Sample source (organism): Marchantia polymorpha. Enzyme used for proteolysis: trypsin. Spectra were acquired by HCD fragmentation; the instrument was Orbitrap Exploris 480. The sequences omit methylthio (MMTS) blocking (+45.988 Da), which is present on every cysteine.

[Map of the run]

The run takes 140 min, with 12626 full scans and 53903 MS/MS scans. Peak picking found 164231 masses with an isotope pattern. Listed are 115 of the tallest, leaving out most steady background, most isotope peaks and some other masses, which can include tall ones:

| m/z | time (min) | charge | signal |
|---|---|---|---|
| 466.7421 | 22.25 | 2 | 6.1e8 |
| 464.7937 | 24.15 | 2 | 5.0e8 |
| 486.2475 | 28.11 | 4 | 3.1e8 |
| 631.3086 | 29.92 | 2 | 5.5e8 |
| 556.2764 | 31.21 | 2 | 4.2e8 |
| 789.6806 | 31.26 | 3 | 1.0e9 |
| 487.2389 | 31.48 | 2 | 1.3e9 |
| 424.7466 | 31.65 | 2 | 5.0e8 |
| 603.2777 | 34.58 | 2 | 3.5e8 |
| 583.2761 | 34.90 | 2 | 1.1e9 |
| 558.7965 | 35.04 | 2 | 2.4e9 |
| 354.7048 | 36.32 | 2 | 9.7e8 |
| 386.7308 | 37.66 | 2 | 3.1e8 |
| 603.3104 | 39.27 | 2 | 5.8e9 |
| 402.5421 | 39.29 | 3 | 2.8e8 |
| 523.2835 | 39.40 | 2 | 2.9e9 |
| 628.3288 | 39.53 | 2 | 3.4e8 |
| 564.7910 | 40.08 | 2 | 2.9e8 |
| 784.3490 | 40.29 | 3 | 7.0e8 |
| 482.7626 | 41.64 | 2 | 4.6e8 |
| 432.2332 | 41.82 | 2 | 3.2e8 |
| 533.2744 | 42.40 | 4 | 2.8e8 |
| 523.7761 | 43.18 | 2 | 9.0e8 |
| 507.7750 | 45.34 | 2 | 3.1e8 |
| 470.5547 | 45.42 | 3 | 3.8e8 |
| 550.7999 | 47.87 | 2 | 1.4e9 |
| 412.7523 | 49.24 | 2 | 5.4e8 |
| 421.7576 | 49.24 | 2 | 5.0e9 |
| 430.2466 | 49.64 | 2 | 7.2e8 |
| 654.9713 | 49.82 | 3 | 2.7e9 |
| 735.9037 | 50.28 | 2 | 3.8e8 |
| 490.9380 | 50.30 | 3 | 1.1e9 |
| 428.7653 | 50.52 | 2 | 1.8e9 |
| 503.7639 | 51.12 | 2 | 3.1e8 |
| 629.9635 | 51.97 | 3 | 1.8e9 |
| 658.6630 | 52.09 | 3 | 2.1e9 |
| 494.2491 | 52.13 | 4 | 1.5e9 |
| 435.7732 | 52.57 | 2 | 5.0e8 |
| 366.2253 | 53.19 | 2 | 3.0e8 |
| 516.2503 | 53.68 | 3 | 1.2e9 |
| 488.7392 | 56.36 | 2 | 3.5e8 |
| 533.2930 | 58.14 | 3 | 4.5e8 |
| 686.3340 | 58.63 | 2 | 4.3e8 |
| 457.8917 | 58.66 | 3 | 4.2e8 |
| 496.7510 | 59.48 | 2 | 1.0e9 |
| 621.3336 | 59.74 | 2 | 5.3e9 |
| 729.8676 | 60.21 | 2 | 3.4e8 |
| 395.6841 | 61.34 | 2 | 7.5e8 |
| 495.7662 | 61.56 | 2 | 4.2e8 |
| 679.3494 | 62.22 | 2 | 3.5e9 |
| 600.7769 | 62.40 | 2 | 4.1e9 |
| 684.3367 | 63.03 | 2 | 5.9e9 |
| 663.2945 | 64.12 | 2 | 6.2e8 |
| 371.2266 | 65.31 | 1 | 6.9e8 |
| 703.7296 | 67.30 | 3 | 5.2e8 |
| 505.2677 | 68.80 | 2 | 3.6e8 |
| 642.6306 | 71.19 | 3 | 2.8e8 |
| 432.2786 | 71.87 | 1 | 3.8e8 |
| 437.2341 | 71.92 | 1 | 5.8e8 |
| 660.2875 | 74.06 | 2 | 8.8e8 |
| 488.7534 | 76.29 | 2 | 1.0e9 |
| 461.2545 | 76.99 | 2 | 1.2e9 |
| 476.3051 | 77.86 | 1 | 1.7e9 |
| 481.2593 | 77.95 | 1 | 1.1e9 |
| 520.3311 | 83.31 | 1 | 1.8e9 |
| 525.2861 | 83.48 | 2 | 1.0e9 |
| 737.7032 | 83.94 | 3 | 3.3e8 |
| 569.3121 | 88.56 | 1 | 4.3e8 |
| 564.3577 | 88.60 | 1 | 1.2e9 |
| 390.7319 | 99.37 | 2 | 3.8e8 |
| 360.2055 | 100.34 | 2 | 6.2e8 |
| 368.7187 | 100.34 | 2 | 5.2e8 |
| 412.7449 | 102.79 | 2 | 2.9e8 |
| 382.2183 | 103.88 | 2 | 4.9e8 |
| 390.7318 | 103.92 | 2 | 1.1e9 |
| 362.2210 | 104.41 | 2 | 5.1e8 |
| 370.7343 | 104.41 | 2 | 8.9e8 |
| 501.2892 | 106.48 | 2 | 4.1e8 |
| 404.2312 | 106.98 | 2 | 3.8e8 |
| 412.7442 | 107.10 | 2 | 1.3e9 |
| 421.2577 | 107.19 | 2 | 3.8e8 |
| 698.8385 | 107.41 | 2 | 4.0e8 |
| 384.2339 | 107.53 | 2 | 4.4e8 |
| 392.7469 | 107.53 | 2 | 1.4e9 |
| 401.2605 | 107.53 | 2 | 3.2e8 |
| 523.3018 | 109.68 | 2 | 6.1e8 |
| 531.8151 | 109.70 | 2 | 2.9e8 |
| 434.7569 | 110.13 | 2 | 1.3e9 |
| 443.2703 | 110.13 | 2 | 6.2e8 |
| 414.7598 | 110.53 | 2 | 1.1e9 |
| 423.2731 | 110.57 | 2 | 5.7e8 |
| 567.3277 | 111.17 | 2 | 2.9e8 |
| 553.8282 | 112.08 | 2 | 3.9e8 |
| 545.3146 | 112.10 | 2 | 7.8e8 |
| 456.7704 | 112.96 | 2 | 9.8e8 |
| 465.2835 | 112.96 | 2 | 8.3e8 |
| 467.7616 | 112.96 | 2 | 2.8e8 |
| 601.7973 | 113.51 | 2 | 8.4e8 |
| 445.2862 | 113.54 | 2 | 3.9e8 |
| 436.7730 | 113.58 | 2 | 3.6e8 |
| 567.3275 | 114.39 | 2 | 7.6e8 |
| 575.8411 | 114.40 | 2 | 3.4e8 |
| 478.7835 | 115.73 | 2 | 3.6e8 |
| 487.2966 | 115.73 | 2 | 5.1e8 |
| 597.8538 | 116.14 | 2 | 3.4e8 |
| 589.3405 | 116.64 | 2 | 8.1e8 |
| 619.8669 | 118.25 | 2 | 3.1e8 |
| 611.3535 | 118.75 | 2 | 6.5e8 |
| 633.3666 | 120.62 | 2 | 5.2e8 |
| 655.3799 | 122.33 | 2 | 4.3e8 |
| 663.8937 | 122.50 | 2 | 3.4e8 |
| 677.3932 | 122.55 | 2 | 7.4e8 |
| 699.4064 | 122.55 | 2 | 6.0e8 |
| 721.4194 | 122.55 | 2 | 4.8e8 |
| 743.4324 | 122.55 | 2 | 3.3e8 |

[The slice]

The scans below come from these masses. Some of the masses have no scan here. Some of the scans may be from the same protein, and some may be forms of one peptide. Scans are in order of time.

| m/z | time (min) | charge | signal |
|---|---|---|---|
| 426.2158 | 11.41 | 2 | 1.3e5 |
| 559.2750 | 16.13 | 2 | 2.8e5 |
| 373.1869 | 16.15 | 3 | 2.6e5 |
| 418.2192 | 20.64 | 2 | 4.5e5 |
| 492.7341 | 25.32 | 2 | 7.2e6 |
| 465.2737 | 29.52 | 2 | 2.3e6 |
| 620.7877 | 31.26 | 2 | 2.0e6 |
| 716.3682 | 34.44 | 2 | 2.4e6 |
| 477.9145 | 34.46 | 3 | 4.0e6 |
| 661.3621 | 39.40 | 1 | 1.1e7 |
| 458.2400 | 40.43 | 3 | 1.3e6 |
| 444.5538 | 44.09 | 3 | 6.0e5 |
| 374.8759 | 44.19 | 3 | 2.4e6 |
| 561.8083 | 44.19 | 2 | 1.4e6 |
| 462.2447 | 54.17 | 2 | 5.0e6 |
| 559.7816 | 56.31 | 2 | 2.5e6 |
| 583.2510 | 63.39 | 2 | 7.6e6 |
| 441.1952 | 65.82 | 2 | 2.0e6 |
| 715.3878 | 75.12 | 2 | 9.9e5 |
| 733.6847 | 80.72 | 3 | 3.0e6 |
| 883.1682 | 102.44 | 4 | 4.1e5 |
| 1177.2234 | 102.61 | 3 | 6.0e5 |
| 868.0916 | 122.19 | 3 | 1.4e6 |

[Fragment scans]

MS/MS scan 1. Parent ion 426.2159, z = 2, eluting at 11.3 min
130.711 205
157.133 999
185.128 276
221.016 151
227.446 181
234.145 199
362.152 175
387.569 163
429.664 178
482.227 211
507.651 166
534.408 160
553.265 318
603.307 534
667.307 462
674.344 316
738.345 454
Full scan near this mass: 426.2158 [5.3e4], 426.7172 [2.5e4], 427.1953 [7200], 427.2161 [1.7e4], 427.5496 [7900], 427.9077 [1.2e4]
Explained peaks: 234.145 -> y2 +SK, 482.227 -> y4 +TM(ox), 553.265 -> y5 +A, 667.307 -> y6 +N, 738.345 -> y7 +A, 185.128 -> b2 +LA, 603.307 -> y6-CH4SO, 674.344 -> y7-CH4SO, 157.133 -> a2
Best match: LANATM(ox)SK
Confidence: 0.99
Could also be: nothing close
Protein: RCK N-terminal domain-containing protein (MARPO_0055s0072, A0A2R6WVD4)

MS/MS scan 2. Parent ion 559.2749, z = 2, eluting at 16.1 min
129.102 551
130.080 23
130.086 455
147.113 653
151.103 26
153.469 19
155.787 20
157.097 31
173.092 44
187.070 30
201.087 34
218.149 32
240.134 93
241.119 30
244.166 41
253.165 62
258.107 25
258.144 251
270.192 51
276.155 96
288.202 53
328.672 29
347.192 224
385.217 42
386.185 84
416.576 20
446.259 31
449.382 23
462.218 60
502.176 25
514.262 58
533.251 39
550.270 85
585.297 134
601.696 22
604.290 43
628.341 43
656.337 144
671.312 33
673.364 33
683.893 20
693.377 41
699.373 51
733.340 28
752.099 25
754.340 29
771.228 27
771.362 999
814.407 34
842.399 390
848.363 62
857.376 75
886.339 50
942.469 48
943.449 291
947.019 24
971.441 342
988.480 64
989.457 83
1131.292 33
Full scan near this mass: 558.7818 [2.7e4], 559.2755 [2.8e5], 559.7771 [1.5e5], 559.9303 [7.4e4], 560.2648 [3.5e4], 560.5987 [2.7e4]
Explained peaks: 147.113 -> y1 +K, 276.155 -> y2 +E, 347.192 -> y3 +A, 462.218 -> y4 +D, 533.251 -> y5 +A, 604.290 -> y6 +A, 733.340 -> y7 +E, 848.363 -> y8 +D, 270.192 -> b2 +LR, 385.217 -> b3 +D, 514.262 -> b4 +E, 585.297 -> b5 +A, 656.337 -> b6 +A, 328.672 -> b6 2+, 771.362 -> b7 +D, 386.185 -> b7 2+, 842.399 -> b8 +A, 971.441 -> b9 +E, 129.102 -> y1-H2O, 130.086 -> y1-NH3, 258.144 -> y2-H2O, 253.165 -> b2-NH3, 754.340 -> b7-NH3, 628.341 -> a6, 814.407 -> a8, 943.449 -> a9, 550.270 -> parent-H2O 2+, 173.092 -> internal EA-CO, 187.070 -> internal AD, 201.087 -> internal EA, 258.107 -> internal AAD
Best match: LRDEAADAEK
Confidence: 0.99
Could also be: nothing close
Protein: RCK N-terminal domain-containing protein (MARPO_0055s0072, A0A2R6WVD4)

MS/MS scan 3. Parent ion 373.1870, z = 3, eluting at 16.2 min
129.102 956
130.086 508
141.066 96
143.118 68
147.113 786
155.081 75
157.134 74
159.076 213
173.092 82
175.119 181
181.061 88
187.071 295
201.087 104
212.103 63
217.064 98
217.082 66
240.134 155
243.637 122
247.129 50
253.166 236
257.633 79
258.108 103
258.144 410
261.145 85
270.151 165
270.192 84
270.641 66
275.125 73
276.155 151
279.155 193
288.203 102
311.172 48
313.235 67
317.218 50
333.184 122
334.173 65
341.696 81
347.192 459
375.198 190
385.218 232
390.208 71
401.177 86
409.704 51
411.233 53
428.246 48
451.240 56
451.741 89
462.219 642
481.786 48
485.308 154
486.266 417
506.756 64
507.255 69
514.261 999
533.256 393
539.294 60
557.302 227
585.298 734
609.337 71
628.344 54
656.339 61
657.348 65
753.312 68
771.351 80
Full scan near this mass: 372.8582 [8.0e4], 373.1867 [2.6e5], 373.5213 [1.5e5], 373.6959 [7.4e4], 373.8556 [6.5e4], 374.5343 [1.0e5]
Same neutral mass as scan 2, in a different charge state and at about the same time. The peaks in common include that scan's b4, b5, b6, y1, y2, y3, y4 and y5.
Explained peaks: 147.113 -> y1 +K, 276.155 -> y2 +E, 347.192 -> y3 +A, 462.219 -> y4 +D, 533.256 -> y5 +A, 270.192 -> b2 +LR, 385.218 -> b3 +D, 514.261 -> b4 +E, 257.633 -> b4 2+, 585.298 -> b5 +A, 656.339 -> b6 +A, 129.102 -> y1-H2O, 130.086 -> y1-NH3, 258.144 -> y2-H2O, 253.166 -> b2-NH3, 486.266 -> a4, 557.302 -> a5, 628.344 -> a6, 159.076 -> internal AD-CO, 173.092 -> internal EA-CO, 187.071 -> internal AD, 201.087 -> internal EA, 258.108 -> internal AAD, 401.177 -> internal RDE
Best match: LRDEAADAEK
Confidence: 0.99
Could also be: nothing close
Protein: RCK N-terminal domain-containing protein (MARPO_0055s0072, A0A2R6WVD4)

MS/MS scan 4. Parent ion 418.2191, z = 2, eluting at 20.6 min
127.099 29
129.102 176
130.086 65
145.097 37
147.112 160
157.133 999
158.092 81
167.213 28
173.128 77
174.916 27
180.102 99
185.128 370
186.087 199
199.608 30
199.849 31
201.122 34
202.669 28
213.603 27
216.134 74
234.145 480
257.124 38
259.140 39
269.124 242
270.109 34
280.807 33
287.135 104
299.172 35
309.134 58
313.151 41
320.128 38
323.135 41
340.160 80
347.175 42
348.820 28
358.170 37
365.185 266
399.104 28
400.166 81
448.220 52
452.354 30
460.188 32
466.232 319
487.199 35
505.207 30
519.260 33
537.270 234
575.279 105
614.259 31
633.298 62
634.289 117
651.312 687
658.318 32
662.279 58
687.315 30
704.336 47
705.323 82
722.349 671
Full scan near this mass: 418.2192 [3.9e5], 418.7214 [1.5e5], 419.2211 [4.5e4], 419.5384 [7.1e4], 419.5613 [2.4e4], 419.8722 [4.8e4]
Relative to scan 1, this peptide measures about 15.99 Da lighter. The peaks in common include that scan's b2 and y2. Shifted by that mass: scan 1's y4 to 466.232, y5 to 537.270, y6 to 651.312, y7 to 722.349.
Explained peaks: 147.112 -> y1 +K, 234.145 -> y2 +S, 365.185 -> y3 +M, 466.232 -> y4 +T, 537.270 -> y5 +A, 651.312 -> y6 +N, 722.349 -> y7 +A, 185.128 -> b2 +LA, 299.172 -> b3 +N, 129.102 -> y1-H2O, 130.086 -> y1-NH3, 216.134 -> y2-H2O, 347.175 -> y3-H2O, 448.220 -> y4-H2O, 519.260 -> y5-H2O, 633.298 -> y6-H2O, 634.289 -> y6-NH3, 704.336 -> y7-H2O, 705.323 -> y7-NH3, 157.133 -> a2, 158.092 -> internal AN-CO, 186.087 -> internal AN, 257.124 -> internal ANA, 269.124 -> internal NAT-H2O, 287.135 -> internal NAT, 320.128 -> internal TMS, 358.170 -> internal ANAT
Best match: LANATMSK
Confidence: 0.99
Could also be: nothing close
Protein: RCK N-terminal domain-containing protein (MARPO_0055s0072, A0A2R6WVD4)

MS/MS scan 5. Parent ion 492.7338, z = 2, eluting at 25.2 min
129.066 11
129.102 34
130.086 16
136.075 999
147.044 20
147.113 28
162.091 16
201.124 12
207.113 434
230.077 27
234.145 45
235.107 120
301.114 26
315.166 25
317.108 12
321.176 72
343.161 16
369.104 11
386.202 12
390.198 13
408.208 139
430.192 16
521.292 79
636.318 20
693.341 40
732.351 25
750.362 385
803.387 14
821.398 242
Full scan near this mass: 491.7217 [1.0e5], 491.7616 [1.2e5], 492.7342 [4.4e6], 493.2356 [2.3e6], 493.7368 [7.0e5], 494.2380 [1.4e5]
Explained peaks: 147.113 -> y1 +K, 234.145 -> y2 +S, 321.176 -> y3 +S, 408.208 -> y4 +S, 521.292 -> y5 +I, 636.318 -> y6 +D, 693.341 -> y7 +G, 750.362 -> y8 +G, 821.398 -> y9 +A, 235.107 -> b2 +YA, 129.102 -> y1-H2O, 130.086 -> y1-NH3, 390.198 -> y4-H2O, 732.351 -> y8-H2O, 803.387 -> y9-H2O, 207.113 -> a2, 129.066 -> internal AG, 201.124 -> internal IS, 230.077 -> internal GGD, 301.114 -> internal AGGD, 343.161 -> internal GGDI, 136.075 -> Y immonium
Best match: YAGGDISSSK
Confidence: 0.99
Could also be: nothing close
Protein: RCK N-terminal domain-containing protein (MARPO_0055s0072, A0A2R6WVD4)

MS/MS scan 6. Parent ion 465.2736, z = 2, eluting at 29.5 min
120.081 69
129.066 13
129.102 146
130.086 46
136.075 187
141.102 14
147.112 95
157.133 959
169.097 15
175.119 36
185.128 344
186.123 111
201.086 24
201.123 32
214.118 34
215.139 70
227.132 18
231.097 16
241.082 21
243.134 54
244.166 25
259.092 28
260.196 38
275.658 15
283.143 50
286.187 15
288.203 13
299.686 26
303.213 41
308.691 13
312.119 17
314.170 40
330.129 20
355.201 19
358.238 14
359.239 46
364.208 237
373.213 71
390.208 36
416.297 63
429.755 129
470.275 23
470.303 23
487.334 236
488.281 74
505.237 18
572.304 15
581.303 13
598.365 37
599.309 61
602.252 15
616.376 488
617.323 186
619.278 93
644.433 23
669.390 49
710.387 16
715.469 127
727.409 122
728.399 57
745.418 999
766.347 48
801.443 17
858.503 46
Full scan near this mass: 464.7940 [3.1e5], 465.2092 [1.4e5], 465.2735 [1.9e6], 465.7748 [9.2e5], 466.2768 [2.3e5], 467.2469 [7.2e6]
Explained peaks: 147.112 -> y1 +K, 303.213 -> y2 +R, 416.297 -> y3 +L, 487.334 -> y4 +A, 616.376 -> y5 +E, 308.691 -> y5 2+, 745.418 -> y6 +E, 373.213 -> y6 2+, 858.503 -> y7 +L, 429.755 -> y7 2+, 185.128 -> b2 +AL, 314.170 -> b3 +E, 129.102 -> y1-H2O, 130.086 -> y1-NH3, 286.187 -> y2-NH3, 470.303 -> y4-NH3, 598.365 -> y5-H2O, 299.686 -> y5-H2O 2+, 727.409 -> y6-H2O, 728.399 -> y6-NH3, 364.208 -> y6-H2O 2+, 157.133 -> a2, 201.086 -> internal EA, 215.139 -> internal LE-CO, 231.097 -> internal EE-CO, 241.082 -> internal EE-H2O, 243.134 -> internal LE, 259.092 -> internal EE, 312.119 -> internal EEA-H2O, 330.129 -> internal EEA, 470.275 -> internal EALR
Best match: ALEEALRK
Confidence: 0.99
Could also be: nothing close
Protein: RCK N-terminal domain-containing protein (MARPO_0055s0072, A0A2R6WVD4)

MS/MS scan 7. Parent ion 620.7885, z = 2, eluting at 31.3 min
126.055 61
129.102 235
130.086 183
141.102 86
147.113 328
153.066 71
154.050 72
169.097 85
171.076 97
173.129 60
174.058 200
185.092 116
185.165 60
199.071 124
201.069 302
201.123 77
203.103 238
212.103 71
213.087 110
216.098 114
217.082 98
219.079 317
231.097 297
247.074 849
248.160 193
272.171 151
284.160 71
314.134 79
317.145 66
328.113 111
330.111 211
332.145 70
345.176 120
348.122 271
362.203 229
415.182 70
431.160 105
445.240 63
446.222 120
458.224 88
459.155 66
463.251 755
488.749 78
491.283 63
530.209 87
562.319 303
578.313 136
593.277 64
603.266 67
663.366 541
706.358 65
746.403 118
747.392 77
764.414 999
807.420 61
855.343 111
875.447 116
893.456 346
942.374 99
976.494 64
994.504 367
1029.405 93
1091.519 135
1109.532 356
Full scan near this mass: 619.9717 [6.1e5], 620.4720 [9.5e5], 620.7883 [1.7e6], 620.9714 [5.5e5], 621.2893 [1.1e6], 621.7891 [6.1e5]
Explained peaks: 147.113 -> y1 +K, 248.160 -> y2 +T, 362.203 -> y3 +N, 463.251 -> y4 +T, 562.319 -> y5 +V, 663.366 -> y6 +T, 764.414 -> y7 +T, 893.456 -> y8 +E, 994.504 -> y9 +T, 1109.532 -> y10 +D, 247.074 -> b2 +MD, 348.122 -> b3 +T, 129.102 -> y1-H2O, 130.086 -> y1-NH3, 345.176 -> y3-NH3, 445.240 -> y4-H2O, 446.222 -> y4-NH3, 746.403 -> y7-H2O, 747.392 -> y7-NH3, 875.447 -> y8-H2O, 976.494 -> y9-H2O, 488.749 -> y9-H2O 2+, 1091.519 -> y10-H2O, 330.111 -> b3-H2O, 459.155 -> b4-H2O, 219.079 -> a2, 173.129 -> internal TV-CO, 185.092 -> internal TT-H2O, 199.071 -> internal DT-H2O, 201.123 -> internal TV, 203.103 -> internal TT, 213.087 -> internal TE-H2O, 216.098 -> internal TN, 217.082 -> internal DT, 231.097 -> internal TE, 314.134 -> internal TET-H2O, 317.145 -> internal TNT, 332.145 -> internal TET
Best match: MDTETTVTNTK
Confidence: 0.99
Could also be: nothing close
Protein: RCK N-terminal domain-containing protein (MARPO_0055s0072, A0A2R6WVD4)

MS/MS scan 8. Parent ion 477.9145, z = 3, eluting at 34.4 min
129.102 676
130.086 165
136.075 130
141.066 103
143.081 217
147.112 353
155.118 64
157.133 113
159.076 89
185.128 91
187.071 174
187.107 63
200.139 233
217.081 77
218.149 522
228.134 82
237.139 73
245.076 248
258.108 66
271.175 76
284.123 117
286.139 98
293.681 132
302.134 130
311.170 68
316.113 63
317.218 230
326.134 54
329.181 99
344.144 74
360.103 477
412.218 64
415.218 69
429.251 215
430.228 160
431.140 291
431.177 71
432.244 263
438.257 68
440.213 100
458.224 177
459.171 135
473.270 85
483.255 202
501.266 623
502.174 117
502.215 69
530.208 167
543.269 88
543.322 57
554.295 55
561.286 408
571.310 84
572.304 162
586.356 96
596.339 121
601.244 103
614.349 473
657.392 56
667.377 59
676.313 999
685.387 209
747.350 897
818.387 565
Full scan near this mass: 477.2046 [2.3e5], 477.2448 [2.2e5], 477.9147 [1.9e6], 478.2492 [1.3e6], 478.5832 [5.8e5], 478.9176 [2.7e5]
Explained peaks: 147.112 -> y1 +K, 218.149 -> y2 +A, 317.218 -> y3 +V, 432.244 -> y4 +D, 561.286 -> y5 +E, 676.313 -> y6 +D, 747.350 -> y7 +A, 818.387 -> y8 +A, 200.139 -> b2 +AK, 329.181 -> b3 +E, 430.228 -> b4 +T, 501.266 -> b5 +A, 614.349 -> b6 +L, 685.387 -> b7 +A, 129.102 -> y1-H2O, 130.086 -> y1-NH3, 415.218 -> y4-NH3, 311.170 -> b3-H2O, 412.218 -> b4-H2O, 483.255 -> b5-H2O, 596.339 -> b6-H2O, 667.377 -> b7-H2O, 473.270 -> a5, 586.356 -> a6, 657.392 -> a7, 143.081 -> internal AA, 157.133 -> internal AL-CO, 159.076 -> internal AD-CO, 185.128 -> internal AL, 187.071 -> internal AD, 217.081 -> internal DE-CO, 245.076 -> internal DE, 258.108 -> internal AAD, 284.123 -> internal ETA-H2O, 286.139 -> internal DVA, 302.134 -> internal ETA, 316.113 -> internal ADE, 326.134 -> internal EDV-H2O, 344.144 -> internal EDV, 360.103 -> internal DED, 431.140 -> internal ADED, 459.171 -> internal DEDV
Best match: AKETALAADEDVAK
Confidence: 0.99
Could also be: nothing close
Protein: RCK N-terminal domain-containing protein (MARPO_0055s0072, A0A2R6WVD4)

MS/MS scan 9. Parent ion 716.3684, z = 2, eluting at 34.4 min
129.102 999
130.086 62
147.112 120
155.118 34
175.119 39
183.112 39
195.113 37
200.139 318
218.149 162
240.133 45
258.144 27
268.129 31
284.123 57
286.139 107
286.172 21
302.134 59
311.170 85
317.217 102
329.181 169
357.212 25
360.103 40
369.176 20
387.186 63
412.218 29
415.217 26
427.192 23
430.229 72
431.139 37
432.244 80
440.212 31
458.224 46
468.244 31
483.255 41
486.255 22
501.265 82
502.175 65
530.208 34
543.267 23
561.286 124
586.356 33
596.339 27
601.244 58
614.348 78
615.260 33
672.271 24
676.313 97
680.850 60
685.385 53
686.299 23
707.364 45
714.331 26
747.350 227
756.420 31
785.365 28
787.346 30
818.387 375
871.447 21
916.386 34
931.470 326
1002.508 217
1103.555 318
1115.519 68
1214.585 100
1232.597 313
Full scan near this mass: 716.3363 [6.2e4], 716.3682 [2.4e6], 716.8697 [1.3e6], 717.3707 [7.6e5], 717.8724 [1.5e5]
The same neutral mass as scan 8, at another charge and at about the same time. Shared peaks include scan 8's y1, y2, y3, y4, y5, y6, y7 and y8.
Explained peaks: 147.112 -> y1 +K, 218.149 -> y2 +A, 317.217 -> y3 +V, 432.244 -> y4 +D, 561.286 -> y5 +E, 676.313 -> y6 +D, 747.350 -> y7 +A, 818.387 -> y8 +A, 931.470 -> y9 +L, 1002.508 -> y10 +A, 1103.555 -> y11 +T, 1232.597 -> y12 +E, 680.850 -> y13 2+ +K, 200.139 -> b2 +AK, 329.181 -> b3 +E, 430.229 -> b4 +T, 501.265 -> b5 +A, 614.348 -> b6 +L, 685.385 -> b7 +A, 756.420 -> b8 +A, 871.447 -> b9 +D, 1115.519 -> b11 +ED, 1214.585 -> b12 +V, 129.102 -> y1-H2O, 130.086 -> y1-NH3, 415.217 -> y4-NH3, 183.112 -> b2-NH3, 311.170 -> b3-H2O, 412.218 -> b4-H2O, 483.255 -> b5-H2O, 596.339 -> b6-H2O, 586.356 -> a6, 707.364 -> parent-H2O 2+, 240.133 -> internal KE-H2O, 258.144 -> internal KE, 284.123 -> internal ETA-H2O, 286.139 -> internal DVA, 302.134 -> internal ETA, 357.212 -> internal TALA, 360.103 -> internal DED, 431.139 -> internal ADED
Best match: AKETALAADEDVAK
Confidence: 0.99
Could also be: nothing close
Protein: RCK N-terminal domain-containing protein (MARPO_0055s0072, A0A2R6WVD4)

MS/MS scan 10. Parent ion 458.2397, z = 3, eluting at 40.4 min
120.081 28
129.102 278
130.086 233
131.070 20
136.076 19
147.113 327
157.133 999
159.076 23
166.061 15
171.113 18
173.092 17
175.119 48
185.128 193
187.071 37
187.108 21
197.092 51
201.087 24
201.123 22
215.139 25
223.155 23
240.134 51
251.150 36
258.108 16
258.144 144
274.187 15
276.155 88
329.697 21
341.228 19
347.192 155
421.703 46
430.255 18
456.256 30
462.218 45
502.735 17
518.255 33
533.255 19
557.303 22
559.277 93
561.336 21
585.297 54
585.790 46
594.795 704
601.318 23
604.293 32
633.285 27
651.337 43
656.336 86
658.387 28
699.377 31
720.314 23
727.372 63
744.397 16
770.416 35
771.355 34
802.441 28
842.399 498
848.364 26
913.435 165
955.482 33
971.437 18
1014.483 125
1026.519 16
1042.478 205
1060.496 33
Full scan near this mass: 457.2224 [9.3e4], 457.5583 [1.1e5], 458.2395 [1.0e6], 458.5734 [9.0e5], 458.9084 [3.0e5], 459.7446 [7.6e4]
Compared with scan 3, this peptide measures about 255.16 Da heavier. Recurring here: that scan's y1, y2, y3, y4 and y5.
Explained peaks: 147.113 -> y1 +K, 276.155 -> y2 +E, 347.192 -> y3 +A, 462.218 -> y4 +D, 533.255 -> y5 +A, 604.293 -> y6 +A, 848.364 -> y8 +DE, 502.735 -> y9 2+ +R, 559.277 -> y10 2+ +L, 594.795 -> y11 2+ +A, 651.337 -> y12 2+ +I, 185.128 -> b2 +AI, 1026.519 -> b10, 129.102 -> y1-H2O, 130.086 -> y1-NH3, 258.144 -> y2-H2O, 585.790 -> y11-H2O 2+, 157.133 -> a2, 159.076 -> internal AD-CO, 173.092 -> internal EA-CO, 187.071 -> internal AD, 201.087 -> internal EA, 258.108 -> internal AAD, 341.228 -> internal ALR, 456.256 -> internal ALRD
Best match: AIALRDEAADAEK
Confidence: 0.99
Could also be: nothing close
Protein: RCK N-terminal domain-containing protein (MARPO_0055s0072, A0A2R6WVD4)

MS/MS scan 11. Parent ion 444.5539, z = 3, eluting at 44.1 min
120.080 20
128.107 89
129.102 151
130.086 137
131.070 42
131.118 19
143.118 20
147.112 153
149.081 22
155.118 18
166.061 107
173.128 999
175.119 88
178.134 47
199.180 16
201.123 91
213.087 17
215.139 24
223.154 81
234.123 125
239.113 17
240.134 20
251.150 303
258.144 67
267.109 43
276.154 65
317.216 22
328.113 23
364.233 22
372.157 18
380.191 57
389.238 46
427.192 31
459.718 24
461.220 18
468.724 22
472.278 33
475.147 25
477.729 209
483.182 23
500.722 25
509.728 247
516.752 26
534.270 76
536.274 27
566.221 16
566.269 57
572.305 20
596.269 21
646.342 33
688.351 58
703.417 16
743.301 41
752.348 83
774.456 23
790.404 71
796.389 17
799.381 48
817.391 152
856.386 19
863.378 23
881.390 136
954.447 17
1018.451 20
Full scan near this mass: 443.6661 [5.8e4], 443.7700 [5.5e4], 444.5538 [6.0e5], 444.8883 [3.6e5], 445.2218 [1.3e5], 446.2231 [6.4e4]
Explained peaks: 147.112 -> y1 +K, 276.154 -> y2 +E, 389.238 -> y3 +L, 536.274 -> y4 +M(ox), 752.348 -> y6 +SE, 881.390 -> y7 +E, 1018.451 -> y8 +H, 509.728 -> y8 2+, 566.269 -> y9 2+ +L, 201.123 -> b2 +SI, 796.389 -> b7, 129.102 -> y1-H2O, 130.086 -> y1-NH3, 258.144 -> y2-H2O, 472.278 -> y4-CH4SO, 688.351 -> y6-CH4SO, 817.391 -> y7-CH4SO, 863.378 -> y7-H2O, 954.447 -> y8-CH4SO, 477.729 -> y8-CH4SO 2+, 500.722 -> y8-H2O 2+, 534.270 -> y9-CH4SO 2+, 173.128 -> a2, 223.154 -> internal LH-CO, 239.113 -> internal HE-CO, 251.150 -> internal LH, 267.109 -> internal HE, 364.233 -> internal ILH, 380.191 -> internal LHE, 483.182 -> internal HESE
Best match: SILHESEM(ox)LEK
Confidence: 0.99
Could also be: nothing close
Protein: RCK N-terminal domain-containing protein (MARPO_0055s0072, A0A2R6WVD4)

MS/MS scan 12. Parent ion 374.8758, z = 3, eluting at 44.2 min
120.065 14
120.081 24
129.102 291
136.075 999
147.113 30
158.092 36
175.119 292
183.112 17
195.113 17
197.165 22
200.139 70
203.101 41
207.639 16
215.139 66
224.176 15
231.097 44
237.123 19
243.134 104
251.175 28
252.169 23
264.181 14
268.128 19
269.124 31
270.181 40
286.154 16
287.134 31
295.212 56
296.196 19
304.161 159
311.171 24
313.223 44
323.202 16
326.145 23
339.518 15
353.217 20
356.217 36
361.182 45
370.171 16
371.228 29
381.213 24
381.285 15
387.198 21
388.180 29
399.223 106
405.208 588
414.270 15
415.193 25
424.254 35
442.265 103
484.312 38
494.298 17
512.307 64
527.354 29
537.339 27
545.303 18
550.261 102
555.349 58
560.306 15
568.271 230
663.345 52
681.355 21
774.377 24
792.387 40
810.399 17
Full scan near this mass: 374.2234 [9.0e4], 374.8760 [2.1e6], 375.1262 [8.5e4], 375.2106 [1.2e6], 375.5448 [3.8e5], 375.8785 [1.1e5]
Explained peaks: 175.119 -> y1 +R, 304.161 -> y2 +E, 405.208 -> y3 +T, 568.271 -> y4 +Y, 681.355 -> y5 +L, 810.399 -> y6 +E, 200.139 -> b2 +AK, 313.223 -> b3 +L, 442.265 -> b4 +E, 555.349 -> b5 +L, 158.092 -> y1-NH3, 286.154 -> y2-H2O, 287.134 -> y2-NH3, 387.198 -> y3-H2O, 388.180 -> y3-NH3, 550.261 -> y4-H2O, 663.345 -> y5-H2O, 792.387 -> y6-H2O, 183.112 -> b2-NH3, 295.212 -> b3-H2O, 296.196 -> b3-NH3, 424.254 -> b4-H2O, 537.339 -> b5-H2O, 414.270 -> a4, 527.354 -> a5, 203.101 -> internal TE-CO, 215.139 -> internal LE-CO, 231.097 -> internal TE, 243.134 -> internal LE, 353.217 -> internal KLE-H2O, 356.217 -> internal LEL, 371.228 -> internal KLE, 484.312 -> internal KLEL, 136.075 -> Y immonium
Best match: AKLELYTER
Confidence: 0.99
Could also be: nothing close
Protein: RCK N-terminal domain-containing protein (MARPO_0055s0072, A0A2R6WVD4)

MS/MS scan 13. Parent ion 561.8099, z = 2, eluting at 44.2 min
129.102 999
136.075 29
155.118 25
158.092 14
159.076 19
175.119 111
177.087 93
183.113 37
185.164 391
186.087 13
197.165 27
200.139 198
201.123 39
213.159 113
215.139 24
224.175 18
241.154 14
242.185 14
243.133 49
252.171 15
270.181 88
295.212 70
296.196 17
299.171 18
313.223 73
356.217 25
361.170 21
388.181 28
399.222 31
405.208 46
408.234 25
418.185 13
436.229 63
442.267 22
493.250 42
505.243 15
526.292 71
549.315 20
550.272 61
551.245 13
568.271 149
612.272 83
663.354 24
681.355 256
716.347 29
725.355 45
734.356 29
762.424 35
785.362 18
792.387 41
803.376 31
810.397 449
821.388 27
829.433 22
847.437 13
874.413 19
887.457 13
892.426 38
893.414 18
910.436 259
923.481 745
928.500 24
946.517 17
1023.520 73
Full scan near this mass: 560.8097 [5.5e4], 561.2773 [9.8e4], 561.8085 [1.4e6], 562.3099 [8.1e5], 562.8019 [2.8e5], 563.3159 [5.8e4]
The same neutral mass as scan 12, in a different charge state and at about the same time. Shared peaks include that scan's b2, b3, b4, y1, y3, y4, y5 and y6.
Explained peaks: 175.119 -> y1 +R, 405.208 -> y3 +TE, 568.271 -> y4 +Y, 681.355 -> y5 +L, 810.397 -> y6 +E, 923.481 -> y7 +L, 526.292 -> y8 2+ +K, 200.139 -> b2 +AK, 313.223 -> b3 +L, 442.267 -> b4 +E, 158.092 -> y1-NH3, 388.181 -> y3-NH3, 551.245 -> y4-NH3, 792.387 -> y6-H2O, 183.113 -> b2-NH3, 295.212 -> b3-H2O, 296.196 -> b3-NH3, 215.139 -> internal LE-CO, 242.185 -> internal KL, 243.133 -> internal LE, 356.217 -> internal LEL, 136.075 -> Y immonium
Best match: AKLELYTER
Confidence: 0.99
Could also be: nothing close
Protein: RCK N-terminal domain-containing protein (MARPO_0055s0072, A0A2R6WVD4)

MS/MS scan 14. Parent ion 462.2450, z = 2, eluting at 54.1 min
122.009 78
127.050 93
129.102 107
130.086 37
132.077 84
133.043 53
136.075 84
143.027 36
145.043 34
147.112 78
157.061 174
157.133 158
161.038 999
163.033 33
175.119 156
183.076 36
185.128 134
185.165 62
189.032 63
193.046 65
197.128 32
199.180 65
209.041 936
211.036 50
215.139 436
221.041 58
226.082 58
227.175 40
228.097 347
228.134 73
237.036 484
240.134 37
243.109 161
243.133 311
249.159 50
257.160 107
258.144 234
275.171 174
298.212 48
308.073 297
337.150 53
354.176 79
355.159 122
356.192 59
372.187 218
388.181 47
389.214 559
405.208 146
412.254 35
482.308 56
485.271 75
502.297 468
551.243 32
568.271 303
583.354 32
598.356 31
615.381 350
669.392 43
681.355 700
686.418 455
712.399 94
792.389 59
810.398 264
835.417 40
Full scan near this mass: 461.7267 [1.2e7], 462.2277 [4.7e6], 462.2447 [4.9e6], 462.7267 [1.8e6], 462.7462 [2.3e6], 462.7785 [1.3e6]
Relative to scan 13, this peptide measures about 199.13 Da lighter. Recurring here: that scan's y1, y3, y4, y5 and y6. Moved by the same mass: that scan's b4 to 243.133 (b2 here).
Explained peaks: 175.119 -> y1 +R, 405.208 -> y3 +TE, 568.271 -> y4 +Y, 681.355 -> y5 +L, 810.398 -> y6 +E, 243.133 -> b2 +LE, 388.181 -> y3-NH3, 551.243 -> y4-NH3, 792.389 -> y6-H2O, 215.139 -> a2, 136.075 -> Y immonium
Best match: LELYTER
Confidence: 0.90
Could also be: nothing close
Protein: RCK N-terminal domain-containing protein (MARPO_0055s0072, A0A2R6WVD4)
Likely co-fragmented peptide: SCALINQK (2+, m/z 461.73): 147.112 -> y1, 237.036 -> b2, 275.171 -> y2, 308.073 -> b3, 389.214 -> y3, 502.297 -> y4, 615.381 -> y5, 686.418 -> y6, 835.417 -> y7

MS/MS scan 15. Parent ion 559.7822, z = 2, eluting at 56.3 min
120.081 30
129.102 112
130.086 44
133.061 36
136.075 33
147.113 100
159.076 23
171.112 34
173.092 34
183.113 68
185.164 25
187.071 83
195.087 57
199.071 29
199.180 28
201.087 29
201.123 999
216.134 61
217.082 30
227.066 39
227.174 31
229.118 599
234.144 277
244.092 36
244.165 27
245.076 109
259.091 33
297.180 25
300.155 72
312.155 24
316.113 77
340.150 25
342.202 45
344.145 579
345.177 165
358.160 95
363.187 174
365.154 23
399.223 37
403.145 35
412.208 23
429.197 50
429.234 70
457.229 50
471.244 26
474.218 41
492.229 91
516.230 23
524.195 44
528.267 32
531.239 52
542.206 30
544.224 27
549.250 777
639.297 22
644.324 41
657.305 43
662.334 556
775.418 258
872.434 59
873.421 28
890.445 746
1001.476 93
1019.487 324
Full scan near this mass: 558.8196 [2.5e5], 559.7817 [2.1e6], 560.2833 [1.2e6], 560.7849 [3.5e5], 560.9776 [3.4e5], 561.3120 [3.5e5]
Explained peaks: 147.113 -> y1 +K, 234.144 -> y2 +S, 363.187 -> y3 +E, 492.229 -> y4 +E, 549.250 -> y5 +G, 662.334 -> y6 +L, 775.418 -> y7 +L, 890.445 -> y8 +D, 1019.487 -> y9 +E, 229.118 -> b2 +VE, 344.145 -> b3 +D, 457.229 -> b4 +L, 129.102 -> y1-H2O, 130.086 -> y1-NH3, 216.134 -> y2-H2O, 345.177 -> y3-H2O, 474.218 -> y4-H2O, 531.239 -> y5-H2O, 644.324 -> y6-H2O, 872.434 -> y8-H2O, 873.421 -> y8-NH3, 1001.476 -> y9-H2O, 201.123 -> a2, 429.234 -> a4, 159.076 -> internal GE-CO, 171.112 -> internal LG, 187.071 -> internal GE, 199.071 -> internal ES-H2O, 199.180 -> internal LL-CO, 217.082 -> internal ES, 227.066 -> internal ED-H2O, 227.174 -> internal LL, 245.076 -> internal ED, 259.091 -> internal EE, 300.155 -> internal LGE, 316.113 -> internal GEE, 340.150 -> internal EDL-H2O, 342.202 -> internal DLL, 358.160 -> internal EDL, 399.223 -> internal DLLG, 403.145 -> internal GEES, 429.197 -> internal LGEE, 471.244 -> internal EDLL
Best match: VEDLLGEESK
Confidence: 0.99
Could also be: nothing close
Protein: RCK N-terminal domain-containing protein (MARPO_0055s0072, A0A2R6WVD4)

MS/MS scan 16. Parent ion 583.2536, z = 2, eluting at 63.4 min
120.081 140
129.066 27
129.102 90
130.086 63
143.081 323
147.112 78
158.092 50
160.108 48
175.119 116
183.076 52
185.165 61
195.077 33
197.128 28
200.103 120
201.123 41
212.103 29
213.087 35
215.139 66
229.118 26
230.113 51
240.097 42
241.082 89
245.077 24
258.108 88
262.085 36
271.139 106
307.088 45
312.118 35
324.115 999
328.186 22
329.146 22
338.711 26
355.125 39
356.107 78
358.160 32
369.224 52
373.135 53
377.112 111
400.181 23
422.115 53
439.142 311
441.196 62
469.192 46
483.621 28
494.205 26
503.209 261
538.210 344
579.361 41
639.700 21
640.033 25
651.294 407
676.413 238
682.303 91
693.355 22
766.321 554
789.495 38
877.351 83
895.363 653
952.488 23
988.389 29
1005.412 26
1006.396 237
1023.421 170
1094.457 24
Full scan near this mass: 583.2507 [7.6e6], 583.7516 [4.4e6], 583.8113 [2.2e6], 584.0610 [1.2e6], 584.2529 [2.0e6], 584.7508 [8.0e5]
Explained peaks: 175.119 -> y1 +R, 324.115 -> y2 +C, 439.142 -> y3 +D, 538.210 -> y4 +V, 651.294 -> y5 +L, 766.321 -> y6 +D, 895.363 -> y7 +E, 1023.421 -> y8 +Q, 1094.457 -> y9 +A, 143.081 -> b2 +AA, 271.139 -> b3 +Q, 400.181 -> b4 +E, 158.092 -> y1-NH3, 307.088 -> y2-NH3, 422.115 -> y3-NH3, 877.351 -> y7-H2O, 1005.412 -> y8-H2O, 1006.396 -> y8-NH3, 503.209 -> y8-H2O 2+, 200.103 -> internal AQ, 201.123 -> internal DL-CO, 229.118 -> internal DL, 230.113 -> internal QE-CO, 240.097 -> internal QE-H2O, 245.077 -> internal ED, 258.108 -> internal QE, 328.186 -> internal DLV, 329.146 -> internal AQE, 355.125 -> internal QED-H2O, 358.160 -> internal EDL, 373.135 -> internal QED
Best match: AAQEDLVDCR
Confidence: 0.99
Could also be: nothing close
Protein: RCK N-terminal domain-containing protein (MARPO_0055s0072, A0A2R6WVD4)

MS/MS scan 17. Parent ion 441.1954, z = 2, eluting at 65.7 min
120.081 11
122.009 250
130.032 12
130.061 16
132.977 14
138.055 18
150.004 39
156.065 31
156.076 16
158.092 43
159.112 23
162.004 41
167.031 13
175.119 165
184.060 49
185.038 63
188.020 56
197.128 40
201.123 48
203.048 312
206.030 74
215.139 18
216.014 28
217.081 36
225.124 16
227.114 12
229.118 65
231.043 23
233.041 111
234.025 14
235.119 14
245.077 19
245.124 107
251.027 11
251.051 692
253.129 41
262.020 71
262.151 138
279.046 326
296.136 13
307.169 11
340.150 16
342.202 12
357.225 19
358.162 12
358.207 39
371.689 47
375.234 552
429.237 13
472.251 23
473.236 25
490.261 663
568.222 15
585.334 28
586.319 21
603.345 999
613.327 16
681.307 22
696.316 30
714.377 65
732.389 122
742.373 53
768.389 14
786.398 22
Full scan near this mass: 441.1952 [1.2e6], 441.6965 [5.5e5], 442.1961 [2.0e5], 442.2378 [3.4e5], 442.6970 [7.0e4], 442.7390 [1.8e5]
Explained peaks: 175.119 -> y1 +R, 262.151 -> y2 +S, 375.234 -> y3 +L, 490.261 -> y4 +D, 603.345 -> y5 +L, 732.389 -> y6 +E, 279.046 -> b2 +CE, 158.092 -> y1-NH3, 245.124 -> y2-NH3, 357.225 -> y3-H2O, 358.207 -> y3-NH3, 472.251 -> y4-H2O, 473.236 -> y4-NH3, 585.334 -> y5-H2O, 586.319 -> y5-NH3, 714.377 -> y6-H2O, 122.009 -> a1, 251.051 -> a2, 201.123 -> internal LS, 229.118 -> internal LD, 340.150 -> internal ELD-H2O, 342.202 -> internal LDL, 358.162 -> internal ELD, 429.237 -> internal LDLS
Best match: CELDLSR
Confidence: 0.99
Could also be: nothing close
Protein: RCK N-terminal domain-containing protein (MARPO_0055s0072, A0A2R6WVD4)

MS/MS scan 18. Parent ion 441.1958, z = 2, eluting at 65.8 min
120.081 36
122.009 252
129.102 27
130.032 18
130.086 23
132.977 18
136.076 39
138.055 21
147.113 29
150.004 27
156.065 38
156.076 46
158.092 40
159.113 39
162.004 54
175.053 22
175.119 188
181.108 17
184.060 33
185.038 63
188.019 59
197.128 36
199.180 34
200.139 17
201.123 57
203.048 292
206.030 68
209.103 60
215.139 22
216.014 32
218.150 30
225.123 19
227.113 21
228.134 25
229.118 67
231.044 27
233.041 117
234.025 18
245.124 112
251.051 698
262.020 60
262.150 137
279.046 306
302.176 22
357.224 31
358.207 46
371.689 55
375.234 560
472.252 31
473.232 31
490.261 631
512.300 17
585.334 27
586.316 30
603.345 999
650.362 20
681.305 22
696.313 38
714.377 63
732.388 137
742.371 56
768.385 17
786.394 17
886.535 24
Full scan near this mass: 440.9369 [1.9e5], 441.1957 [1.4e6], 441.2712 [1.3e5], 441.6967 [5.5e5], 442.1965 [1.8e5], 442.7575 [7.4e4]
The same precursor as scan 17 and at about the same time. The peaks in common include scan 17's b2, y1, y2, y3, y4, y5 and y6.
Explained peaks: 175.119 -> y1 +R, 262.150 -> y2 +S, 375.234 -> y3 +L, 490.261 -> y4 +D, 603.345 -> y5 +L, 302.176 -> y5 2+, 732.388 -> y6 +E, 279.046 -> b2 +CE, 158.092 -> y1-NH3, 245.124 -> y2-NH3, 357.224 -> y3-H2O, 358.207 -> y3-NH3, 472.252 -> y4-H2O, 473.232 -> y4-NH3, 585.334 -> y5-H2O, 586.316 -> y5-NH3, 714.377 -> y6-H2O, 122.009 -> a1, 251.051 -> a2, 201.123 -> internal LS, 229.118 -> internal LD
Best match: CELDLSR
Confidence: 0.99
Could also be: nothing close
Protein: RCK N-terminal domain-containing protein (MARPO_0055s0072, A0A2R6WVD4)

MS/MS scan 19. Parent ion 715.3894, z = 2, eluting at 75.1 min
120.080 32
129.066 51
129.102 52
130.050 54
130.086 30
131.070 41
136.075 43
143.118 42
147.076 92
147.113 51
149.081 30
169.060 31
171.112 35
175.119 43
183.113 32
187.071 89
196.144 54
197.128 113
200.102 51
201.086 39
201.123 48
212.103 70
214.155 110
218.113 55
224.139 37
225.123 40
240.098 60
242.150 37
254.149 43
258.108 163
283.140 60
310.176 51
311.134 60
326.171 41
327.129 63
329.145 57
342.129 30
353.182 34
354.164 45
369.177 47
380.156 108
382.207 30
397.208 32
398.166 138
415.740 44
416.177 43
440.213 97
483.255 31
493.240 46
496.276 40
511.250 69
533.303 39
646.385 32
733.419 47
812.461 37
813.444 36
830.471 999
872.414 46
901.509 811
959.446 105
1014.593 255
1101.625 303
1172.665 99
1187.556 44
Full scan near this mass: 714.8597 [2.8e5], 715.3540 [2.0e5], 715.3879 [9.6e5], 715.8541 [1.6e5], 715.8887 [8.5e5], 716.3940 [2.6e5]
Explained peaks: 175.119 -> y1 +R, 533.303 -> y5, 646.385 -> y6 +L, 733.419 -> y7 +S, 830.471 -> y8 +P, 415.740 -> y8 2+, 901.509 -> y9 +A, 1014.593 -> y10 +I, 1101.625 -> y11 +S, 1172.665 -> y12 +A, 187.071 -> b2 +EG, 258.108 -> b3 +A, 329.145 -> b4 +A, 416.177 -> b5 +S, 812.461 -> y8-H2O, 813.444 -> y8-NH3, 169.060 -> b2-H2O, 240.098 -> b3-H2O, 311.134 -> b4-H2O, 398.166 -> b5-H2O, 511.250 -> b6-H2O, 129.066 -> internal GA, 183.113 -> internal SI-H2O, 200.102 -> internal GAA, 201.123 -> internal SI
Best match: EGAASIAPSLTLSGR
Confidence: 0.90
Could also be: nothing close
Protein: Photosystem I reaction center subunit XI, chloroplastic (AXG93_4201s1320, A0A176WCG6)

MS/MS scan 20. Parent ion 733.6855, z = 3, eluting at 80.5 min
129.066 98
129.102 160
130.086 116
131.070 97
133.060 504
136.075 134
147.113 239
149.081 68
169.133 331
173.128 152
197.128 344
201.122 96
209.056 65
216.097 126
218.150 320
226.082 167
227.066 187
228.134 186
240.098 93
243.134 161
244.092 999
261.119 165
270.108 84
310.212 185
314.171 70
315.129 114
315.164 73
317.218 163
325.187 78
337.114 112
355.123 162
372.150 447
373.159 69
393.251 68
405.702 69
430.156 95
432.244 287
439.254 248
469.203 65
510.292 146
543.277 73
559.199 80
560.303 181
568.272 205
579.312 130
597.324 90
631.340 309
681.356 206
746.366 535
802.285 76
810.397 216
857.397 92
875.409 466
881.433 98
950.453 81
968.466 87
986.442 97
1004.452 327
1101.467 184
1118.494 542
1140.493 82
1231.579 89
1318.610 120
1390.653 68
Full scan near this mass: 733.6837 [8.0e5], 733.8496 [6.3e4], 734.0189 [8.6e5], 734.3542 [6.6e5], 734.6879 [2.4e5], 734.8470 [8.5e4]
Explained peaks: 147.113 -> y1 +K, 218.150 -> y2 +A, 317.218 -> y3 +V, 432.244 -> y4 +D, 560.303 -> y5 +Q, 631.340 -> y6 +A, 746.366 -> y7 +D, 875.409 -> y8 +E, 1004.452 -> y9 +E, 1118.494 -> y10 +N, 1231.579 -> y11 +L, 1318.610 -> y12 +S, 244.092 -> b2 +DQ, 372.150 -> b3 +Q, 469.203 -> b4 +P, 568.272 -> b5 +V, 681.356 -> b6 +L, 810.397 -> b7 +E, 881.433 -> b8 +A, 968.466 -> b9 +S, 129.102 -> y1-H2O, 130.086 -> y1-NH3, 201.122 -> y2-NH3, 543.277 -> y5-NH3, 857.397 -> y8-H2O, 986.442 -> y9-H2O, 1101.467 -> y10-NH3, 226.082 -> b2-H2O, 227.066 -> b2-NH3, 355.123 -> b3-NH3, 950.453 -> b9-H2O, 216.097 -> a2, 169.133 -> internal PV-CO, 197.128 -> internal PV, 228.134 -> internal LN, 243.134 -> internal LE, 310.212 -> internal PVL, 314.171 -> internal LEA, 315.129 -> internal DAQ, 315.164 -> internal SLN, 325.187 -> internal QPV, 430.156 -> internal DAQD, 439.254 -> internal PVLE, 510.292 -> internal PVLEA, 597.324 -> internal PVLEAS
Best match: DQQPVLEASLNEEDAQDVAK
Confidence: 0.99
Could also be: nothing close
Protein: RCK N-terminal domain-containing protein (MARPO_0055s0072, A0A2R6WVD4)

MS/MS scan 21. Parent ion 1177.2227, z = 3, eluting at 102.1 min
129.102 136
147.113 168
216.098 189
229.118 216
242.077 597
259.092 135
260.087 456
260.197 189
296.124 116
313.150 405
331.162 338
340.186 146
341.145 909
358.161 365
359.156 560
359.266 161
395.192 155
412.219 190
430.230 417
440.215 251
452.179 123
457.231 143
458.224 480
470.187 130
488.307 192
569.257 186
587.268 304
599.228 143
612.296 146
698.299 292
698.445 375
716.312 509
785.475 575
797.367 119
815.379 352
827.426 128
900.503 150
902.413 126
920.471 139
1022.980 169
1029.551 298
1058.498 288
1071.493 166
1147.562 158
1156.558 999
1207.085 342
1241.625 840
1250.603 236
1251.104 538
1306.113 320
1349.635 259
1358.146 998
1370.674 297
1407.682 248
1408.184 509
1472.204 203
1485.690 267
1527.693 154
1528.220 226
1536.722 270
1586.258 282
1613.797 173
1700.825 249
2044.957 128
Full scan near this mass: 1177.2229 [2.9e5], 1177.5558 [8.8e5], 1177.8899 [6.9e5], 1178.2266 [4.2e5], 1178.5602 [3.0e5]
Explained peaks: 147.113 -> y1 +K, 260.197 -> y2 +L, 359.266 -> y3 +V, 488.307 -> y4 +E, 698.445 -> y6 +PL, 785.475 -> y7 +S, 900.503 -> y8 +D, 1029.551 -> y9 +E, 1241.625 -> y11 +PD, 1370.674 -> y12 +E, 1613.797 -> y14 +KD, 1058.498 -> y19 2+, 1156.558 -> y21 2+ +PV, 1207.085 -> y22 2+ +T, 1250.603 -> y23 2+ +S, 1358.146 -> y25 2+ +SQ, 1407.682 -> y26 2+ +V, 1472.204 -> y27 2+ +E, 1536.722 -> y28 2+ +E, 1586.258 -> y29 2+ +V, 260.087 -> b3 +N(deam)GS, 359.156 -> b4 +V, 458.224 -> b5 +V, 587.268 -> b6 +E, 716.312 -> b7 +E, 815.379 -> b8 +V, 902.413 -> b9 +S, 2044.957 -> b20, 1022.980 -> b20 2+, 129.102 -> y1-H2O, 1147.562 -> y21-H2O 2+, 1306.113 -> y24-NH3 2+, 1349.635 -> y25-NH3 2+, 1528.220 -> y28-NH3 2+, 242.077 -> b3-H2O, 341.145 -> b4-H2O, 440.215 -> b5-H2O, 569.257 -> b6-H2O, 698.299 -> b7-H2O, 797.367 -> b8-H2O, 1071.493 -> b21-H2O 2+, 331.162 -> a4, 430.230 -> a5, 216.098 -> internal SQ, 229.118 -> internal VE, 259.092 -> internal EE, 340.186 -> internal PLE, 358.161 -> internal VEE, 457.231 -> internal VVEE, 612.296 -> internal PVASQE, 1251.104 -> y23 2+ M+1, 1408.184 -> y26 2+ M+1
Best match: N(deam)GSVVEEVSQSTPVASQESKDEPDEDSPLEVLK
Confidence: 0.99
Could also be: nothing close
Protein: RCK N-terminal domain-containing protein (MARPO_0055s0072, A0A2R6WVD4)

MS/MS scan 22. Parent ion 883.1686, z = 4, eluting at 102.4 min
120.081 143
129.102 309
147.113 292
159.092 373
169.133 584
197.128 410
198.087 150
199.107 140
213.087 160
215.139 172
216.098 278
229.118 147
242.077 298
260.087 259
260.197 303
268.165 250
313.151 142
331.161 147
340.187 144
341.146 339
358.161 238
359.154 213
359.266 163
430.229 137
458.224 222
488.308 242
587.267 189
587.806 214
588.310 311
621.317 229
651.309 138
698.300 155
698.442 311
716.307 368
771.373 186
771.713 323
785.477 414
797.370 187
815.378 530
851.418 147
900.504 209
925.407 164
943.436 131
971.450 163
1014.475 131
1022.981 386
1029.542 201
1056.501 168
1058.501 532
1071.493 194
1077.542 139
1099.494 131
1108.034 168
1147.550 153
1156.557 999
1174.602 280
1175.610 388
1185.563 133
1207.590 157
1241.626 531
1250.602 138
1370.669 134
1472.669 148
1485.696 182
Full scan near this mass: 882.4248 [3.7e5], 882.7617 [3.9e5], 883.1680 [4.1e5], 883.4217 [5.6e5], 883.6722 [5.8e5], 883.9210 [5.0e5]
Same neutral mass as scan 21, in a different charge state and at about the same time. The peaks in common include scan 21's y7, y8, y9, y11, y12, y19 2+, y21 2+ and y23 2+.
Explained peaks: 147.113 -> y1 +K, 260.197 -> y2 +L, 359.266 -> y3 +V, 488.308 -> y4 +E, 698.442 -> y6 +PL, 785.477 -> y7 +S, 900.504 -> y8 +D, 1029.542 -> y9 +E, 1241.626 -> y11 +PD, 621.317 -> y11 2+, 1370.669 -> y12 +E, 1058.501 -> y19 2+, 1108.034 -> y20 2+ +V, 1156.557 -> y21 2+ +P, 771.373 -> y21 3+, 1250.602 -> y23 2+ +ST, 260.087 -> b3 +N(deam)GS, 359.154 -> b4 +V, 458.224 -> b5 +V, 587.267 -> b6 +E, 716.307 -> b7 +E, 815.378 -> b8 +V, 1485.696 -> b15, 1022.981 -> b20 2+, 129.102 -> y1-H2O, 1147.550 -> y21-H2O 2+, 242.077 -> b3-H2O, 341.146 -> b4-H2O, 698.300 -> b7-H2O, 797.370 -> b8-H2O, 1099.494 -> b11-H2O, 1014.475 -> b20-NH3 2+, 1071.493 -> b21-H2O 2+, 331.161 -> a4, 430.229 -> a5, 169.133 -> internal PV-CO, 197.128 -> internal PV, 198.087 -> internal SQ-H2O, 199.107 -> internal TP, 213.087 -> internal PD, 216.098 -> internal SQ, 229.118 -> internal VE, 268.165 -> internal PVA, 340.187 -> internal PLE, 358.161 -> internal VEE, 771.713 -> y21 3+ M+1
Best match: N(deam)GSVVEEVSQSTPVASQESKDEPDEDSPLEVLK
Confidence: 0.98
Could also be: nothing close
Protein: RCK N-terminal domain-containing protein (MARPO_0055s0072, A0A2R6WVD4)

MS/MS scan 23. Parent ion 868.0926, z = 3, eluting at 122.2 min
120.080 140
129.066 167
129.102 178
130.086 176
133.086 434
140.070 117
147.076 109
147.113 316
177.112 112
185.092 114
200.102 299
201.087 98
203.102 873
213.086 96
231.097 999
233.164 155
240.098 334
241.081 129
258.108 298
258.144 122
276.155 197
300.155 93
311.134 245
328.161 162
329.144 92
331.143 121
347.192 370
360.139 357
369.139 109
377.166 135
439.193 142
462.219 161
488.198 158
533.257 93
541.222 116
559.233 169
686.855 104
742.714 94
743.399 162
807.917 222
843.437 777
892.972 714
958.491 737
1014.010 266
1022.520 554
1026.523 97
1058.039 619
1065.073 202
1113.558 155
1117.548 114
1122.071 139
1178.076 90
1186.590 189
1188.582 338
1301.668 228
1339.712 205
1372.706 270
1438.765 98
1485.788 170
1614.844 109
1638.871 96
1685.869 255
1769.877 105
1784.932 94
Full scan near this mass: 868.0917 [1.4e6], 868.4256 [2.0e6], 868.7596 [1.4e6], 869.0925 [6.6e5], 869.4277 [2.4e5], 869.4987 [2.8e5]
Against scan 10, the neutral mass is about 1229.56 Da heavier. Shared peaks include that scan's y1, y2, y3, y4 and y5.
Explained peaks: 147.113 -> y1 +K, 276.155 -> y2 +E, 347.192 -> y3 +A, 462.219 -> y4 +D, 533.257 -> y5 +A, 1117.548 -> y10, 1188.582 -> y11 +A, 1301.668 -> y12 +I, 1372.706 -> y13 +A, 686.855 -> y13 2+, 1485.788 -> y14 +L, 743.399 -> y14 2+, 1614.844 -> y15 +E, 807.917 -> y15 2+, 1685.869 -> y16 +A, 843.437 -> y16 2+, 1784.932 -> y17 +V, 892.972 -> y17 2+, 958.491 -> y18 2+ +M, 1022.520 -> y19 2+ +Q, 1058.039 -> y20 2+ +A, 1122.071 -> y21 2+ +Q, 1186.590 -> y22 2+ +E, 231.097 -> b2 +TE, 360.139 -> b3 +E, 488.198 -> b4 +Q, 559.233 -> b5 +A, 129.102 -> y1-H2O, 130.086 -> y1-NH3, 258.144 -> y2-H2O, 1014.010 -> y19-NH3 2+, 1113.558 -> y21-NH3 2+, 1178.076 -> y22-NH3 2+, 213.086 -> b2-H2O, 541.222 -> b5-H2O, 203.102 -> a2, 200.102 -> internal QA, 201.087 -> internal AE, 240.098 -> internal EQ-H2O, 258.108 -> internal EQ, 300.155 -> internal VAE, 311.134 -> internal EQA-H2O, 328.161 -> internal QAQ, 329.144 -> internal EQA, 331.143 -> internal AQM
Best match: TEEQAQMVAELAIALRDEAADAEK
Confidence: 0.99
Could also be: nothing close
Protein: RCK N-terminal domain-containing protein (MARPO_0055s0072, A0A2R6WVD4)

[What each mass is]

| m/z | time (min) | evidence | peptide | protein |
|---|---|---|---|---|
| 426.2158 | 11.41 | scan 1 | LANATM(ox)SK | RCK N-terminal domain-containing protein (A0A2R6WVD4) |
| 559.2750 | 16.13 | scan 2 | LRDEAADAEK | RCK N-terminal domain-containing protein (A0A2R6WVD4) |
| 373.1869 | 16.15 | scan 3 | LRDEAADAEK | RCK N-terminal domain-containing protein (A0A2R6WVD4) |
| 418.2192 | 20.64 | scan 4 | LANATMSK | RCK N-terminal domain-containing protein (A0A2R6WVD4) |
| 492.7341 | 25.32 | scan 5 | YAGGDISSSK | RCK N-terminal domain-containing protein (A0A2R6WVD4) |
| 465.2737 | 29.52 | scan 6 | ALEEALRK | RCK N-terminal domain-containing protein (A0A2R6WVD4) |
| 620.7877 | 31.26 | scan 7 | MDTETTVTNTK | RCK N-terminal domain-containing protein (A0A2R6WVD4) |
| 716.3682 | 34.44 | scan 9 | AKETALAADEDVAK | RCK N-terminal domain-containing protein (A0A2R6WVD4) |
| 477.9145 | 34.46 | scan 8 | AKETALAADEDVAK | RCK N-terminal domain-containing protein (A0A2R6WVD4) |
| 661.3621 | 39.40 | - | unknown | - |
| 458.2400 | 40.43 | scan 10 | AIALRDEAADAEK | RCK N-terminal domain-containing protein (A0A2R6WVD4) |
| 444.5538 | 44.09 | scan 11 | SILHESEM(ox)LEK | RCK N-terminal domain-containing protein (A0A2R6WVD4) |
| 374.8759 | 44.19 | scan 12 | AKLELYTER | RCK N-terminal domain-containing protein (A0A2R6WVD4) |
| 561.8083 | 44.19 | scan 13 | AKLELYTER | RCK N-terminal domain-containing protein (A0A2R6WVD4) |
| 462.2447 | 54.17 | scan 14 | LELYTER | RCK N-terminal domain-containing protein (A0A2R6WVD4) |
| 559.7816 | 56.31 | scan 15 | VEDLLGEESK | RCK N-terminal domain-containing protein (A0A2R6WVD4) |
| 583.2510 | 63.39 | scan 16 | AAQEDLVDCR | RCK N-terminal domain-containing protein (A0A2R6WVD4) |
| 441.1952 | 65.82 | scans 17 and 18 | CELDLSR | RCK N-terminal domain-containing protein (A0A2R6WVD4) |
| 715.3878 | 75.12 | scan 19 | EGAASIAPSLTLSGR | Photosystem I reaction center subunit XI, chloroplastic (A0A176WCG6) |
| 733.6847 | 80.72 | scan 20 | DQQPVLEASLNEEDAQDVAK | RCK N-terminal domain-containing protein (A0A2R6WVD4) |
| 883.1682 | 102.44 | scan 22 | N(deam)GSVVEEVSQSTPVASQESKDEPDEDSPLEVLK | RCK N-terminal domain-containing protein (A0A2R6WVD4) |
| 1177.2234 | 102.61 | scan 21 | N(deam)GSVVEEVSQSTPVASQESKDEPDEDSPLEVLK | RCK N-terminal domain-containing protein (A0A2R6WVD4) |
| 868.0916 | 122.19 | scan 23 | TEEQAQMVAELAIALRDEAADAEK | RCK N-terminal domain-containing protein (A0A2R6WVD4) |

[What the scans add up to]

- Scans 1, 2, 3, 4, 5, 6, 7, 8, 9, 10, 11, 12, 13, 14, 15, 16, 17, 18, 20, 21, 22 and 23: 16 peptides of RCK N-terminal domain-containing protein (MARPO_0055s0072, A0A2R6WVD4). These scans cover residues 186-228, 233-242, 248-289, 314-321, 327-355, 376-386, 403-413, 428-434 and 456-469 of its 1321 residues.